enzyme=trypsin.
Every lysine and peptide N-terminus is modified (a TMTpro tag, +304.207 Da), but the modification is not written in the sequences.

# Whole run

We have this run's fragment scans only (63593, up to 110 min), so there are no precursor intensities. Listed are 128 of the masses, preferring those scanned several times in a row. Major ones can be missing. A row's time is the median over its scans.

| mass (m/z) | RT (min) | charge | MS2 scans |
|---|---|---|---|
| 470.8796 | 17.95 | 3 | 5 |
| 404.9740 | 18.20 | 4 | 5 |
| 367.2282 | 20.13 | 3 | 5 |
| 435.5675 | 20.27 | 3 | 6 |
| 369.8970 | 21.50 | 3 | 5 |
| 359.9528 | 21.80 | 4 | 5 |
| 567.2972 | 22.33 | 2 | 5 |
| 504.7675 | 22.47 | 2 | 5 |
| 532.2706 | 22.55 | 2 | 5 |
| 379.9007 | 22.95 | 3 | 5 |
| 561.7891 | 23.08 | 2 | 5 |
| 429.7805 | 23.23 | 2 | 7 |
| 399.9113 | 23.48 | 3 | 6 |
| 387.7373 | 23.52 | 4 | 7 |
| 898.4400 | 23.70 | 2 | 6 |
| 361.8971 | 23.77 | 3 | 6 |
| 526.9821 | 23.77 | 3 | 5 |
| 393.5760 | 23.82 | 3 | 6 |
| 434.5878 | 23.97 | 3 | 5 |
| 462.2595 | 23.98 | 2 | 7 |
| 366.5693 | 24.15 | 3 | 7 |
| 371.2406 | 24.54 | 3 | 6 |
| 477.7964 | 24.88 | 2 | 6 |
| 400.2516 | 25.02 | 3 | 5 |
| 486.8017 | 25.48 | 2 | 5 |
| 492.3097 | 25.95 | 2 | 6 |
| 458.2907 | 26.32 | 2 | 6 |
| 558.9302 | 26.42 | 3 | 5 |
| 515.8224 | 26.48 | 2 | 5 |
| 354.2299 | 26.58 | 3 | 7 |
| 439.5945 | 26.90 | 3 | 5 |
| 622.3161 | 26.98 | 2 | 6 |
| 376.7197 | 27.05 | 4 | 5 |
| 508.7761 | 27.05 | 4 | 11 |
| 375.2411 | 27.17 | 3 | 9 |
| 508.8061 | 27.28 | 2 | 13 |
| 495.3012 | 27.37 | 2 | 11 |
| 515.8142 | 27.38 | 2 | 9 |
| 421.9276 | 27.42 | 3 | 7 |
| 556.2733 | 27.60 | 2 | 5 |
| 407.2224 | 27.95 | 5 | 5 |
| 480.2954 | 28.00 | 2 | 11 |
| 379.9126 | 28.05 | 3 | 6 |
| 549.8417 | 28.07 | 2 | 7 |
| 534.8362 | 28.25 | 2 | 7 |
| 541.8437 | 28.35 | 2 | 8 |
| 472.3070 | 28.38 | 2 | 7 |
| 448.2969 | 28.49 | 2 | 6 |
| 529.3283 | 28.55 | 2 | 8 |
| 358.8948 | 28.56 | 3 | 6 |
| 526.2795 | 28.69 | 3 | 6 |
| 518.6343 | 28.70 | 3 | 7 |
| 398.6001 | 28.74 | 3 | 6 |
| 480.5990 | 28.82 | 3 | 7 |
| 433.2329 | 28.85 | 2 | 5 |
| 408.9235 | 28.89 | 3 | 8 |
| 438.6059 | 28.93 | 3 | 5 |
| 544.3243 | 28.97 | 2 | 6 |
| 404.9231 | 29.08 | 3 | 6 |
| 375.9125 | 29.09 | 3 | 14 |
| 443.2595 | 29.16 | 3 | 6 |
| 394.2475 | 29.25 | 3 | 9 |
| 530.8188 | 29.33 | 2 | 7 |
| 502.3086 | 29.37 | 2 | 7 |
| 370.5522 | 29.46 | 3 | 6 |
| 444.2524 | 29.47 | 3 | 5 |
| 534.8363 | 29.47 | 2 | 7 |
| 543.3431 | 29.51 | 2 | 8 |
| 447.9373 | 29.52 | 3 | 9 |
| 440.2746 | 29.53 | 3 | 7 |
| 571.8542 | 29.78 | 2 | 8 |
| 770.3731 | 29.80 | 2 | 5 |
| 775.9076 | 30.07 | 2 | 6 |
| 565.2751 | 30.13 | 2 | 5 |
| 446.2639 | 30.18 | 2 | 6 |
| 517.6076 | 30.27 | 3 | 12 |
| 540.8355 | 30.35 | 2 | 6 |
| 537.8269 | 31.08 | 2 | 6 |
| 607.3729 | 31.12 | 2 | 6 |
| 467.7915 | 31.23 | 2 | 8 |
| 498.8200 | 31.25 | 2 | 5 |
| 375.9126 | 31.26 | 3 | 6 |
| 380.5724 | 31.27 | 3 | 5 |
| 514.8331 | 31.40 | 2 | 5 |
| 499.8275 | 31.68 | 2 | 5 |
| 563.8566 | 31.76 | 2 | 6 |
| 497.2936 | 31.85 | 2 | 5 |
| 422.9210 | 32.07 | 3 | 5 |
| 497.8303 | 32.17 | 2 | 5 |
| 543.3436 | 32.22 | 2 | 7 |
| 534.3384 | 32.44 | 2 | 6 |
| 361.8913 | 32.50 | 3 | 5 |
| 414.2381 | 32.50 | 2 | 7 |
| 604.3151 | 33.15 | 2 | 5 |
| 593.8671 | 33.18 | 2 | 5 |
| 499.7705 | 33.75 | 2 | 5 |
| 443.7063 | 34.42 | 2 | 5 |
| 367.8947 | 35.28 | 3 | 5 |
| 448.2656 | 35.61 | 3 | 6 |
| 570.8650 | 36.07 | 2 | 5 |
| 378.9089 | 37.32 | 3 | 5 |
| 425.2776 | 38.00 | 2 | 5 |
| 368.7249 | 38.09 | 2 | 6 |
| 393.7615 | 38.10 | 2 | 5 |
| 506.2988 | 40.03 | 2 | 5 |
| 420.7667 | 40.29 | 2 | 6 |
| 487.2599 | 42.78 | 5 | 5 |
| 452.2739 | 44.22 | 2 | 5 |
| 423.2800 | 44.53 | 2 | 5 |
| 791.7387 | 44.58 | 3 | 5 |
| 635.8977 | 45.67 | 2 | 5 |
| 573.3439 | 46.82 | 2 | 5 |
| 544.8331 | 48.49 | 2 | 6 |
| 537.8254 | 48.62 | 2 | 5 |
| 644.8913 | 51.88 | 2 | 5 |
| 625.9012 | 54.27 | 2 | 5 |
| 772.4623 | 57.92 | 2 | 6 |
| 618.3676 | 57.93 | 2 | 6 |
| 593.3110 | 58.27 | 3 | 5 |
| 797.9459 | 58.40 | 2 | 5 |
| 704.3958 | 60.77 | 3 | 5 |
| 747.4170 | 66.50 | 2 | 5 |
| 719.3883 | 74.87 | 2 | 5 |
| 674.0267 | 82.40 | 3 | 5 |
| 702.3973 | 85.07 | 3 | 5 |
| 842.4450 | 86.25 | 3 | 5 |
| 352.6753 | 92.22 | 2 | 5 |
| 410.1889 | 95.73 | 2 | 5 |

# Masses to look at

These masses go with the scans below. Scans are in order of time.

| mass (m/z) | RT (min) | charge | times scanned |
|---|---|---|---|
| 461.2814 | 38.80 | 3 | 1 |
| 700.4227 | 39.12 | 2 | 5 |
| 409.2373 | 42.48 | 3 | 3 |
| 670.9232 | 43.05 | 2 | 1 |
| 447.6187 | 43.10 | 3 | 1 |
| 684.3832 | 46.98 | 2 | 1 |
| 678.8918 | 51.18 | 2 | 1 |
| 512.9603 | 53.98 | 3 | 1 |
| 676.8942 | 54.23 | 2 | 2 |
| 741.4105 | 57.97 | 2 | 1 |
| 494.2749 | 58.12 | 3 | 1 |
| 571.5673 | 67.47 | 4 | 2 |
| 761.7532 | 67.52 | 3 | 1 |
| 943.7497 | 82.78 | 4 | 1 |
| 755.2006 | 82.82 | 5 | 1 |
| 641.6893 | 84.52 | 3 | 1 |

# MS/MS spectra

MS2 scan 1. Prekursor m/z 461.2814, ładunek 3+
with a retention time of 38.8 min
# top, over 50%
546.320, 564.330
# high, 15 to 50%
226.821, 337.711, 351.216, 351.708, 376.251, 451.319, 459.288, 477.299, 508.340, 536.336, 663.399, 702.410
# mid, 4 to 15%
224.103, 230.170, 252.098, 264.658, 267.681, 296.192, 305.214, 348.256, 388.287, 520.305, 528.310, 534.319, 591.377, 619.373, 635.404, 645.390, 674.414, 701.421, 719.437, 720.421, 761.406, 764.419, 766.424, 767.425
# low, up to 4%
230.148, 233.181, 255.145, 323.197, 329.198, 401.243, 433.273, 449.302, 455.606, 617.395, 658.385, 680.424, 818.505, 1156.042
Ranked matches:
  ATSVQT(-18.01)GK 0.90
Peaks accounted for: 296.192 is y3^2; 305.214 is intact tag; 348.256 is a1; 351.216 is y4-H2O^2; 351.708 is y4-NH3^2; 376.251 is b1; 401.243 is y5-NH3^2; 449.302 is a2; 451.319 is y1; 455.606 is precursor-NH3^3; 459.288 is b2-H2O; 477.299 is b2; 508.340 is y2; 536.336 is a3; 546.320 is b3-H2O; 564.330 is b3; 591.377 is y3; 635.404 is a4; 645.390 is b4-H2O; 663.399 is b4; 701.421 is y4-H2O; 702.410 is y4-NH3; 719.437 is y4; 818.505 is y5

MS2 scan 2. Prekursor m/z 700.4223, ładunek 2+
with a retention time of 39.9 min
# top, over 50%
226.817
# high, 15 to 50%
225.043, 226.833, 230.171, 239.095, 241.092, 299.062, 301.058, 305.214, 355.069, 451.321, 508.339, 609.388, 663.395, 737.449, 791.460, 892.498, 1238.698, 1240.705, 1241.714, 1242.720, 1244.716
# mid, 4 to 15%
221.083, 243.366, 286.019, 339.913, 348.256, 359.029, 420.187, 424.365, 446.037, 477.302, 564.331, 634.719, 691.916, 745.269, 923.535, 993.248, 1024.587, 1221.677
Compared with scan 1, the neutral mass is about 18.01 Da heavier. Shared peaks include that scan's b2, b3, b4, y1 and y2. Moved by the same mass: scan 1's y3 to 609.388, y4 to 737.449.
Ranked matches:
  ATSVQTGK 0.99
Peaks accounted for: 305.214 is intact tag; 348.256 is a1; 451.321 is y1; 477.302 is b2; 508.339 is y2; 564.331 is b3; 609.388 is y3; 663.395 is b4; 691.916 is precursor-NH3^2; 737.449 is y4; 791.460 is b5; 892.498 is b6; 923.535 is y6; 1024.587 is y7

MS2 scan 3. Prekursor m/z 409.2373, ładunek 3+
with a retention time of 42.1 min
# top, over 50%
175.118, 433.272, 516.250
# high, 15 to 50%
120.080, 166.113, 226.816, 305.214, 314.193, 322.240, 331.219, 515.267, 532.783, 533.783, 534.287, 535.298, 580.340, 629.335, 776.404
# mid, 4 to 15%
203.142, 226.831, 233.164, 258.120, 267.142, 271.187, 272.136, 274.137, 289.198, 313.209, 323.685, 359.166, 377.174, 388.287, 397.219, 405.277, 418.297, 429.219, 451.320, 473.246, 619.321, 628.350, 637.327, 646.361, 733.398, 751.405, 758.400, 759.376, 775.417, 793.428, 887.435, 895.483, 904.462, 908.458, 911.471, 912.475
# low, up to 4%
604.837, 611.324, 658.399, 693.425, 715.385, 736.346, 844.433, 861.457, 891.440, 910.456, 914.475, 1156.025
Ranked matches:
  QFLSDRR 0.99
Peaks accounted for: 120.080 is imm. F; 166.113 is y2^2; 175.118 is y1; 267.142 is y4^2; 272.136 is int. DR; 305.214 is intact tag; 313.209 is y2-H2O; 314.193 is y2-NH3; 323.685 is y5^2; 331.219 is y2; 359.166 is int. SDR; 397.219 is y6^2; 405.277 is a1; 429.219 is y3-NH3; 433.272 is b1; 515.267 is y4-H2O; 516.250 is y4-NH3; 580.340 is b2; 628.350 is y5-H2O; 629.335 is y5-NH3; 646.361 is y5; 693.425 is b3; 775.417 is y6-H2O; 776.404 is y6-NH3; 793.428 is y6; 895.483 is b5

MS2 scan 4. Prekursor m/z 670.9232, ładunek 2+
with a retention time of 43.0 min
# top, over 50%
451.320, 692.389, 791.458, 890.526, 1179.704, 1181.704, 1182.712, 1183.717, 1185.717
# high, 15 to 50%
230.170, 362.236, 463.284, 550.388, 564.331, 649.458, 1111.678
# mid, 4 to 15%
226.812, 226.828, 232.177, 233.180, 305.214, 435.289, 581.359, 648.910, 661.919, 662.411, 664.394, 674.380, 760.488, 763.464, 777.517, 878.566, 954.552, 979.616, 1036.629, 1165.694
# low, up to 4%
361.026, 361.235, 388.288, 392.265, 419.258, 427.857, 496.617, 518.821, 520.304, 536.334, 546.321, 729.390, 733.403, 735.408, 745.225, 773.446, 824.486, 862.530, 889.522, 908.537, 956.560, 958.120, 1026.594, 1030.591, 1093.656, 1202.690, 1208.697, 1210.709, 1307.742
Ranked matches:
  GTTQVVK 0.99
Peaks accounted for: 305.214 is intact tag; 362.236 is b1; 435.289 is a2; 451.320 is y1; 463.284 is b2; 536.334 is a3; 546.321 is b3-H2O; 550.388 is y2; 564.331 is b3; 649.458 is y3; 661.919 is precursor-H2O^2; 662.411 is precursor-NH3^2; 664.394 is a4; 674.380 is b4-H2O; 692.389 is b4; 760.488 is y4-NH3; 763.464 is a5; 773.446 is b5-H2O; 777.517 is y4; 791.458 is b5; 862.530 is a6; 878.566 is y5; 890.526 is b6; 979.616 is y6

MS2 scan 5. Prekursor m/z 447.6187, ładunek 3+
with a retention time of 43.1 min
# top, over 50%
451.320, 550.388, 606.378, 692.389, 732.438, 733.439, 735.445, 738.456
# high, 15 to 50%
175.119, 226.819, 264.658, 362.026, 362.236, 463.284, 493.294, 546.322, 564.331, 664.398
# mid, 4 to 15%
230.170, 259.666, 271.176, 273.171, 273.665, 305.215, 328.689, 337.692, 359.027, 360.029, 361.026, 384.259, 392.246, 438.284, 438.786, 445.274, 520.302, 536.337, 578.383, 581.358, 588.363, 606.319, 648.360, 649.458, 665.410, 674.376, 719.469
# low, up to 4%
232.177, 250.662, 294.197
The same neutral mass as scan 4, in a different charge state and at about the same time. Shared peaks include that scan's b1, b2, b3, b4, y1, y2 and y3.
Ranked matches:
  GTTQVVK 0.99
Peaks accounted for: 305.215 is intact tag; 362.236 is b1; 445.274 is b2-H2O; 451.320 is y1; 463.284 is b2; 536.337 is a3; 546.322 is b3-H2O; 550.388 is y2; 564.331 is b3; 649.458 is y3; 664.398 is a4; 674.376 is b4-H2O; 692.389 is b4

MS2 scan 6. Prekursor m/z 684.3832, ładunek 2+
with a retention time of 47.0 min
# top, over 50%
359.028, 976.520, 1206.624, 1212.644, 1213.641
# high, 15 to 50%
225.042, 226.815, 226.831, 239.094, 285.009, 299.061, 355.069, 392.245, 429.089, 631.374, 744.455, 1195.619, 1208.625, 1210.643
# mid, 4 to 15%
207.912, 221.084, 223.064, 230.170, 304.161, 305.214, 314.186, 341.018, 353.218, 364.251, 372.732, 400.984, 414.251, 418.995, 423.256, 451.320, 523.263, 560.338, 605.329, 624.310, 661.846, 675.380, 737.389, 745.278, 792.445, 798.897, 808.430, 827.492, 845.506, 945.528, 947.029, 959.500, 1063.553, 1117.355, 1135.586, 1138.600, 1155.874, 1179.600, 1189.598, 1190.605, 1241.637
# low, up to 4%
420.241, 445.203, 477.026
Ranked matches:
  SPAALTYQGR 0.99
Peaks accounted for: 305.214 is intact tag; 364.251 is a1; 392.245 is b1; 523.263 is y4; 560.338 is b3; 624.310 is y5; 631.374 is b4; 675.380 is precursor-H2O^2; 737.389 is y6; 744.455 is b5; 808.430 is y7; 827.492 is b6-H2O; 845.506 is b6; 959.500 is y9-NH3; 976.520 is y9

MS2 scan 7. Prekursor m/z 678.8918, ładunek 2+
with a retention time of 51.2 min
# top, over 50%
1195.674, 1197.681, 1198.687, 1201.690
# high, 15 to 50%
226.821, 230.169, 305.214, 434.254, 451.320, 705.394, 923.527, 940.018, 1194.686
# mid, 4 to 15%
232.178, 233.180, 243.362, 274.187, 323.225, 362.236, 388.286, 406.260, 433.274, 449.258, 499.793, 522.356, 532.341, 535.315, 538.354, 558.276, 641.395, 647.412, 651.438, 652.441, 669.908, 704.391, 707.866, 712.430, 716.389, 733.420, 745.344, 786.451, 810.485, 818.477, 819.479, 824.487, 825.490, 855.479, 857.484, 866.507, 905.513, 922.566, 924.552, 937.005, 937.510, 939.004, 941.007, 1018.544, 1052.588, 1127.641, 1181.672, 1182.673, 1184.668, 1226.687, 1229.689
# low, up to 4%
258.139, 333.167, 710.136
Ranked matches:
  EGPGAW(+3.99)K 0.40
Peaks accounted for: 305.214 is intact tag; 406.260 is a1; 434.254 is b1; 451.320 is y1; 641.395 is y2; 712.430 is y3; 716.389 is b5; 866.507 is y5; 923.527 is y6

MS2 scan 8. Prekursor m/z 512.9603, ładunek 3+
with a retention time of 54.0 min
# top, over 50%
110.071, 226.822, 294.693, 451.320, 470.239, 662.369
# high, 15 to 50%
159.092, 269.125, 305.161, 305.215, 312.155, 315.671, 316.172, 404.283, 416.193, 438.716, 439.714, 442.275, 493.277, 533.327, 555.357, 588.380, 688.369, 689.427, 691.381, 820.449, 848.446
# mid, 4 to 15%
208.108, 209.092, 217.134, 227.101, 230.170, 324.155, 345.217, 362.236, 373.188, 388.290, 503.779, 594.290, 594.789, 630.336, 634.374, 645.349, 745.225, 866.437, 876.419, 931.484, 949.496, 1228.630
Ranked matches:
  VEEWTHK 0.99
Peaks accounted for: 110.071 is imm. H; 159.092 is imm. W; 294.693 is y2^2; 305.215 is intact tag; 345.217 is y3^2; 404.283 is b1; 451.320 is y1; 533.327 is b2; 588.380 is y2; 634.374 is a3; 662.369 is b3; 689.427 is y3; 820.449 is a4; 848.446 is b4; 931.484 is b5-H2O; 949.496 is b5

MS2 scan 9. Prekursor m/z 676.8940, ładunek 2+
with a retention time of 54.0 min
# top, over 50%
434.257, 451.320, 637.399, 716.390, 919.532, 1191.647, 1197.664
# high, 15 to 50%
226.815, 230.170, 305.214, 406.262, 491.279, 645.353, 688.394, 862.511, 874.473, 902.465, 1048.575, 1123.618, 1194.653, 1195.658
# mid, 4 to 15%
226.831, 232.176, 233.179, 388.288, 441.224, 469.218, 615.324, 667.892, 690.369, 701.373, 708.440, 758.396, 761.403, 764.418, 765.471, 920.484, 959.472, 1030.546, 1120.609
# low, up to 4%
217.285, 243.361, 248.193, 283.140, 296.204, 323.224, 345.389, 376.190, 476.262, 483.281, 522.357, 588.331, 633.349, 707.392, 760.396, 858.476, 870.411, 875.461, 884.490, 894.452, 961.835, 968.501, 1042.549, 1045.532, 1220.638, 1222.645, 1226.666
Ranked matches:
  EGPGAWK 0.99
Peaks accounted for: 283.140 is int. GPGA; 305.214 is intact tag; 406.262 is a1; 434.257 is b1; 451.320 is y1; 491.279 is b2; 588.331 is b3; 637.399 is y2; 645.353 is b4; 667.892 is precursor-H2O^2; 688.394 is a5; 708.440 is y3; 716.390 is b5; 862.511 is y5; 874.473 is a6; 902.465 is b6; 919.532 is y6

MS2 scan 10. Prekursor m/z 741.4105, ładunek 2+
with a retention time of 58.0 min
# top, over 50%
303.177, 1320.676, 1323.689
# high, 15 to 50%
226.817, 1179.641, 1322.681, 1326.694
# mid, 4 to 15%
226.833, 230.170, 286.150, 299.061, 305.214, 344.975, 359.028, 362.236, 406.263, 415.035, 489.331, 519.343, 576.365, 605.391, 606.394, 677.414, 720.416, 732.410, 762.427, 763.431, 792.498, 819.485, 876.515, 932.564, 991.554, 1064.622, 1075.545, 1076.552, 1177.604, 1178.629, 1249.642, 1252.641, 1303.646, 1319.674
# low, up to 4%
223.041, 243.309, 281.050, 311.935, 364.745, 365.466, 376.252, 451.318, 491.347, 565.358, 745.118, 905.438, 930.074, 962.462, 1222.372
Ranked matches:
  TLGSGVIMDQR selected as M+1 0.99
Peaks accounted for: 286.150 is y2-NH3; 303.177 is y2; 305.214 is intact tag; 406.263 is b1; 491.347 is a2; 519.343 is b2; 576.365 is b3; 720.416 is b5; 819.485 is b6; 905.438 is y8; 932.564 is b7; 962.462 is y9; 1075.545 is y10; 1076.552 is y10 isotope; 1178.629 is b9; 1179.641 is b9 isotope

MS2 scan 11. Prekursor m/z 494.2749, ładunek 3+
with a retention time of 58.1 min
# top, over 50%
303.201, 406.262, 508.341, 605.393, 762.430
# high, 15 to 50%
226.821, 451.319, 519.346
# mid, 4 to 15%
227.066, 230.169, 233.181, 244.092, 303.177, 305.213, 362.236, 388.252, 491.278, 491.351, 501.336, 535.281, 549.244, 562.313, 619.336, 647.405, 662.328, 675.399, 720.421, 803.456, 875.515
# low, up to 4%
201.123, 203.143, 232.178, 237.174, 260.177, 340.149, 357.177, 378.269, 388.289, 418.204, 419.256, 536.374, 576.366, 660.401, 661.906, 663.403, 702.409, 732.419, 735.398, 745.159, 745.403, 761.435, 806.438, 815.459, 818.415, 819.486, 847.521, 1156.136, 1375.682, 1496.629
Ranked matches:
  TLGSGVIMDQR 0.99
Peaks accounted for: 303.177 is y2; 305.213 is intact tag; 378.269 is a1; 406.262 is b1; 418.204 is y3; 491.351 is a2; 501.336 is b2-H2O; 519.346 is b2; 549.244 is y4; 576.366 is b3; 662.328 is y5; 663.403 is b4; 702.409 is b5-H2O; 720.421 is b5; 818.415 is y7; 819.486 is b6

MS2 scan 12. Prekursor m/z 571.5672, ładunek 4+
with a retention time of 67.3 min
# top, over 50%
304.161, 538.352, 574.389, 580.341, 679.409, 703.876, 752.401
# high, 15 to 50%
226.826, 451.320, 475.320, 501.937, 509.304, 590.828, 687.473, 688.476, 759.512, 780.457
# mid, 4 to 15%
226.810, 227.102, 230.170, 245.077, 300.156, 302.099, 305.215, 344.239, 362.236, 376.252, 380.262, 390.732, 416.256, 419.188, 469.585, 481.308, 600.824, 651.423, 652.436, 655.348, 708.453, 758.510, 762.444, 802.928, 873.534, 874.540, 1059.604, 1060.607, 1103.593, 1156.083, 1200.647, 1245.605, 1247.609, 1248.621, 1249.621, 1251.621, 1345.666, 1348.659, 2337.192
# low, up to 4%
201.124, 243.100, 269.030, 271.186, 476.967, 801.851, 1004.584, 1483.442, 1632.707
Ranked matches:
  GFAVTPPELTKDDER 0.99
Peaks accounted for: 201.124 is int. VT; 227.102 is int. PE; 245.077 is int. DE; 304.161 is y2; 305.215 is intact tag; 362.236 is b1; 419.188 is y3; 469.585 is y9^3; 481.308 is a2; 501.937 is y10^3; 509.304 is b2; 580.341 is b3; 590.828 is y7^2; 655.348 is y8^2; 679.409 is b4; 703.876 is y9^2; 752.401 is y10^2; 762.444 is b5-H2O; 780.457 is b5; 802.928 is y11^2
Probable second peptide in the scan: AVVLADEGISK (3+), giving 451.320 is y1; 475.320 is b2; 538.352 is y2; 574.389 is b3; 687.473 is b4; 708.453 is y4; 758.510 is b5; 873.534 is b6; 1059.604 is b8

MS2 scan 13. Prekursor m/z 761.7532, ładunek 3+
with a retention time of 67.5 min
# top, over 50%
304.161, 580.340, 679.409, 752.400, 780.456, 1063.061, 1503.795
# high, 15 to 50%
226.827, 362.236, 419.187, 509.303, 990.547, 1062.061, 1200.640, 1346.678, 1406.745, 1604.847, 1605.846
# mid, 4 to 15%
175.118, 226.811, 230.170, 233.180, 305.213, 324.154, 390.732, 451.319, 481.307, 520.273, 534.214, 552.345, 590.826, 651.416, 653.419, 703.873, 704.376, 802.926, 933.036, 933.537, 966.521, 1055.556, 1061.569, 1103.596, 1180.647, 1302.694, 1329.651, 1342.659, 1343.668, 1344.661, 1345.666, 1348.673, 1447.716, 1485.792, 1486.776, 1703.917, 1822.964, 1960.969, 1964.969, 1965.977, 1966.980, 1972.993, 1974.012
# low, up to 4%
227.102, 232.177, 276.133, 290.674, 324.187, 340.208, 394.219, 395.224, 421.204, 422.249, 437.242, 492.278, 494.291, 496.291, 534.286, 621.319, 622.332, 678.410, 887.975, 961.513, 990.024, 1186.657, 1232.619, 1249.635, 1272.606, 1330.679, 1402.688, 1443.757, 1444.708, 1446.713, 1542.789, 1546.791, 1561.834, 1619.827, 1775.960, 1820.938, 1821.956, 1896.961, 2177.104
Same neutral mass as scan 12, in a different charge state and at about the same time. Recurring here: that scan's b4, b5, y2, y3, y7^2, y9^2, y10^2 and y11^2.
Ranked matches:
  GFAVTPPELTKDDER 0.99
Peaks accounted for: 175.118 is y1; 227.102 is int. PE; 304.161 is y2; 305.213 is intact tag; 324.154 is int. PPE; 362.236 is b1; 419.187 is y3; 481.307 is a2; 509.303 is b2; 534.214 is y4; 534.286 is y6^2; 552.345 is a3; 580.340 is b3; 590.826 is y7^2; 651.416 is a4; 679.409 is b4; 703.873 is y9^2; 704.376 is y9^2 isotope; 752.400 is y10^2; 780.456 is b5; 802.926 is y11^2; 887.975 is y13^2; 933.036 is b12^2; 933.537 is b12^2 isotope; 961.513 is y14^2; 966.521 is y5; 990.547 is b13^2; 1103.596 is b8; 1180.647 is y7; 1406.745 is y9; 1485.792 is y10-H2O; 1486.776 is y10-NH3; 1503.795 is y10; 1604.847 is y11; 1605.846 is y11 isotope; 1703.917 is y12

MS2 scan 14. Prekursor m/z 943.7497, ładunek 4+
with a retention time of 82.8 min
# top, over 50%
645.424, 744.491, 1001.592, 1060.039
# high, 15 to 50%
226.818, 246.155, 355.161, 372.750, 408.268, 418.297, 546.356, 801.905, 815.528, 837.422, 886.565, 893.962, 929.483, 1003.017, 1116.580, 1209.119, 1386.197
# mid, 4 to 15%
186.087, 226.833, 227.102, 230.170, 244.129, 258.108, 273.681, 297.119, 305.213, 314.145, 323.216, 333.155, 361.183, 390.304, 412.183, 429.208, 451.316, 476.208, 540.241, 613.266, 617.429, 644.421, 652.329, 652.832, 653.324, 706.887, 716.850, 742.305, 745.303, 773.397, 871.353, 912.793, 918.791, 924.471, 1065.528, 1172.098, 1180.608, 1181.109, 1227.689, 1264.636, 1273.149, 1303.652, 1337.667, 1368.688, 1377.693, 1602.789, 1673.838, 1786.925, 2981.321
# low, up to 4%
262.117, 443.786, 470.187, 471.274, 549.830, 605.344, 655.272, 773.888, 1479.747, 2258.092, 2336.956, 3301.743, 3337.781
Ranked matches:
  IQVVAADPEQGQINFALAGLEKEEHDDAR 0.99
Peaks accounted for: 186.087 is int. QG; 227.102 is int. PE; 246.155 is y2; 258.108 is int. EQ; 262.117 is int. NF; 305.213 is intact tag; 314.145 is int. QGQ; 333.155 is int. NFA; 355.161 is int. PEQ; 361.183 is y3; 390.304 is a1; 412.183 is int. PEQG; 418.297 is b1; 470.187 is int. DPEQ; 476.208 is y4; 540.241 is int. PEQGQ; 546.356 is b2; 613.266 is y5; 617.429 is a3; 645.424 is b3; 652.329 is y8^2; 652.832 is y8^2 isotope; 653.324 is int. PEQGQI; 716.850 is y9^2; 742.305 is y6; 744.491 is b4; 773.397 is y10^2; 801.905 is y11^2; 815.528 is b5; 837.422 is y12^2; 871.353 is y7; 886.565 is b6; 893.962 is y13^2; 924.471 is y22^3; 929.483 is y14^2; 1001.592 is b7; 1003.017 is y15^2; 1060.039 is y16^2; 1116.580 is y17^2; 1172.098 is y18-NH3^2; 1180.608 is y18^2; 1181.109 is y18^2 isotope; 1209.119 is y19^2; 1227.689 is b9; 1264.636 is y20-NH3^2; 1273.149 is y20^2; 1303.652 is y8; 1337.667 is y21^2; 1377.693 is y22-NH3^2; 1386.197 is y22^2; 1602.789 is y11; 1673.838 is y12; 1786.925 is y13

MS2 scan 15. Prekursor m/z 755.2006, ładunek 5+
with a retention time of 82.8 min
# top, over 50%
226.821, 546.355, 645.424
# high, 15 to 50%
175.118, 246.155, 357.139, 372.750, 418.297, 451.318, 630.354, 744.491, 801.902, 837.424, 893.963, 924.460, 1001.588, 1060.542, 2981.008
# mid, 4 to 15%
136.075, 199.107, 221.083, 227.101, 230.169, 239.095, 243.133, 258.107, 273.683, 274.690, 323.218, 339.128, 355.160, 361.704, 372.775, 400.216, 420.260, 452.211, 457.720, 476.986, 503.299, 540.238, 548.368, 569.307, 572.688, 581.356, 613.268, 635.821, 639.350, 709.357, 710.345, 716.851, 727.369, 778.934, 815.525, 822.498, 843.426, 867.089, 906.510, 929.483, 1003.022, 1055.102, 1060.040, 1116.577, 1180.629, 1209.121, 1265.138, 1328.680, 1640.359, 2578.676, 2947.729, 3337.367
Same neutral mass as scan 14, at another charge and at about the same time. The peaks in common include scan 14's y12^2, y13^2, y14^2, y15^2, y16^2, y17^2, y19^2 and y22^3.
Ranked matches:
  IQVVAADPEQGQINFALAGLEKEEHDDAR 0.99
Peaks accounted for: 175.118 is y1; 199.107 is int. PE-CO; 227.101 is int. PE; 243.133 is int. LE; 246.155 is y2; 258.107 is int. EQ; 355.160 is int. PEQ; 418.297 is b1; 540.238 is int. PEQGQ; 546.355 is b2; 613.268 is y5; 645.424 is b3; 716.851 is y9^2; 744.491 is b4; 801.902 is y11^2; 815.525 is b5; 837.424 is y12^2; 893.963 is y13^2; 924.460 is y22^3; 929.483 is y14^2; 1001.588 is b7; 1003.022 is y15^2; 1060.040 is y16^2; 1060.542 is y16^2 isotope; 1116.577 is y17^2; 1209.121 is y19^2; 1640.359 is b25-NH3^2

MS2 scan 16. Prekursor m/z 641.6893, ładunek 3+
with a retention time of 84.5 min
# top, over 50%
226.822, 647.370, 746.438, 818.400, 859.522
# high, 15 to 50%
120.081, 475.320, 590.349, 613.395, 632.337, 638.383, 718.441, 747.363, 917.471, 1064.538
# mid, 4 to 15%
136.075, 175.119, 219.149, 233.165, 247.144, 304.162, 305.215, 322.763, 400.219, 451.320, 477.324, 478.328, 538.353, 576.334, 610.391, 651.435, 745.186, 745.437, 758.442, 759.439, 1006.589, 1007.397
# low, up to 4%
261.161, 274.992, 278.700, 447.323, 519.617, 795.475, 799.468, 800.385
Ranked matches:
  GLDGVIFVADSQIER 0.99
Peaks accounted for: 120.081 is imm. F; 175.119 is y1; 219.149 is int. FV-CO; 233.165 is int. IF-CO; 247.144 is int. FV; 261.161 is int. IF; 304.162 is y2; 305.215 is intact tag; 400.219 is y3-NH3; 447.323 is a2; 475.320 is b2; 590.349 is b3; 632.337 is y5; 647.370 is b4; 718.441 is a5; 746.438 is b5; 747.363 is y6; 800.385 is y7-H2O; 818.400 is y7; 859.522 is b6; 917.471 is y8; 1006.589 is b7; 1064.538 is y9

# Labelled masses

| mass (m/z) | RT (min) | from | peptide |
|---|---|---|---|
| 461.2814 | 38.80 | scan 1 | ATSVQT(-18.01)GK |
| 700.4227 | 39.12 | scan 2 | ATSVQTGK |
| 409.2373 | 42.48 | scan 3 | QFLSDRR |
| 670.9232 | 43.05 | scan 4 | GTTQVVK |
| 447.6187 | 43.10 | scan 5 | GTTQVVK |
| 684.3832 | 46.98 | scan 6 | SPAALTYQGR |
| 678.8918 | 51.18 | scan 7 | EGPGAW(+3.99)K (only a guess) |
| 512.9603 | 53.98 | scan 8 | VEEWTHK |
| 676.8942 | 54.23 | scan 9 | EGPGAWK |
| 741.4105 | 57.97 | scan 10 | TLGSGVIMDQR selected as M+1 |
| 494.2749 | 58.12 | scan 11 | TLGSGVIMDQR |
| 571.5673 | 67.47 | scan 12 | GFAVTPPELTKDDER |
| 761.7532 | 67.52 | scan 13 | GFAVTPPELTKDDER |
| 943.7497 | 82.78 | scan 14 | IQVVAADPEQGQINFALAGLEKEEHDDAR |
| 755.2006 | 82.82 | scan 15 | IQVVAADPEQGQINFALAGLEKEEHDDAR |
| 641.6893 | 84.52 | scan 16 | GLDGVIFVADSQIER |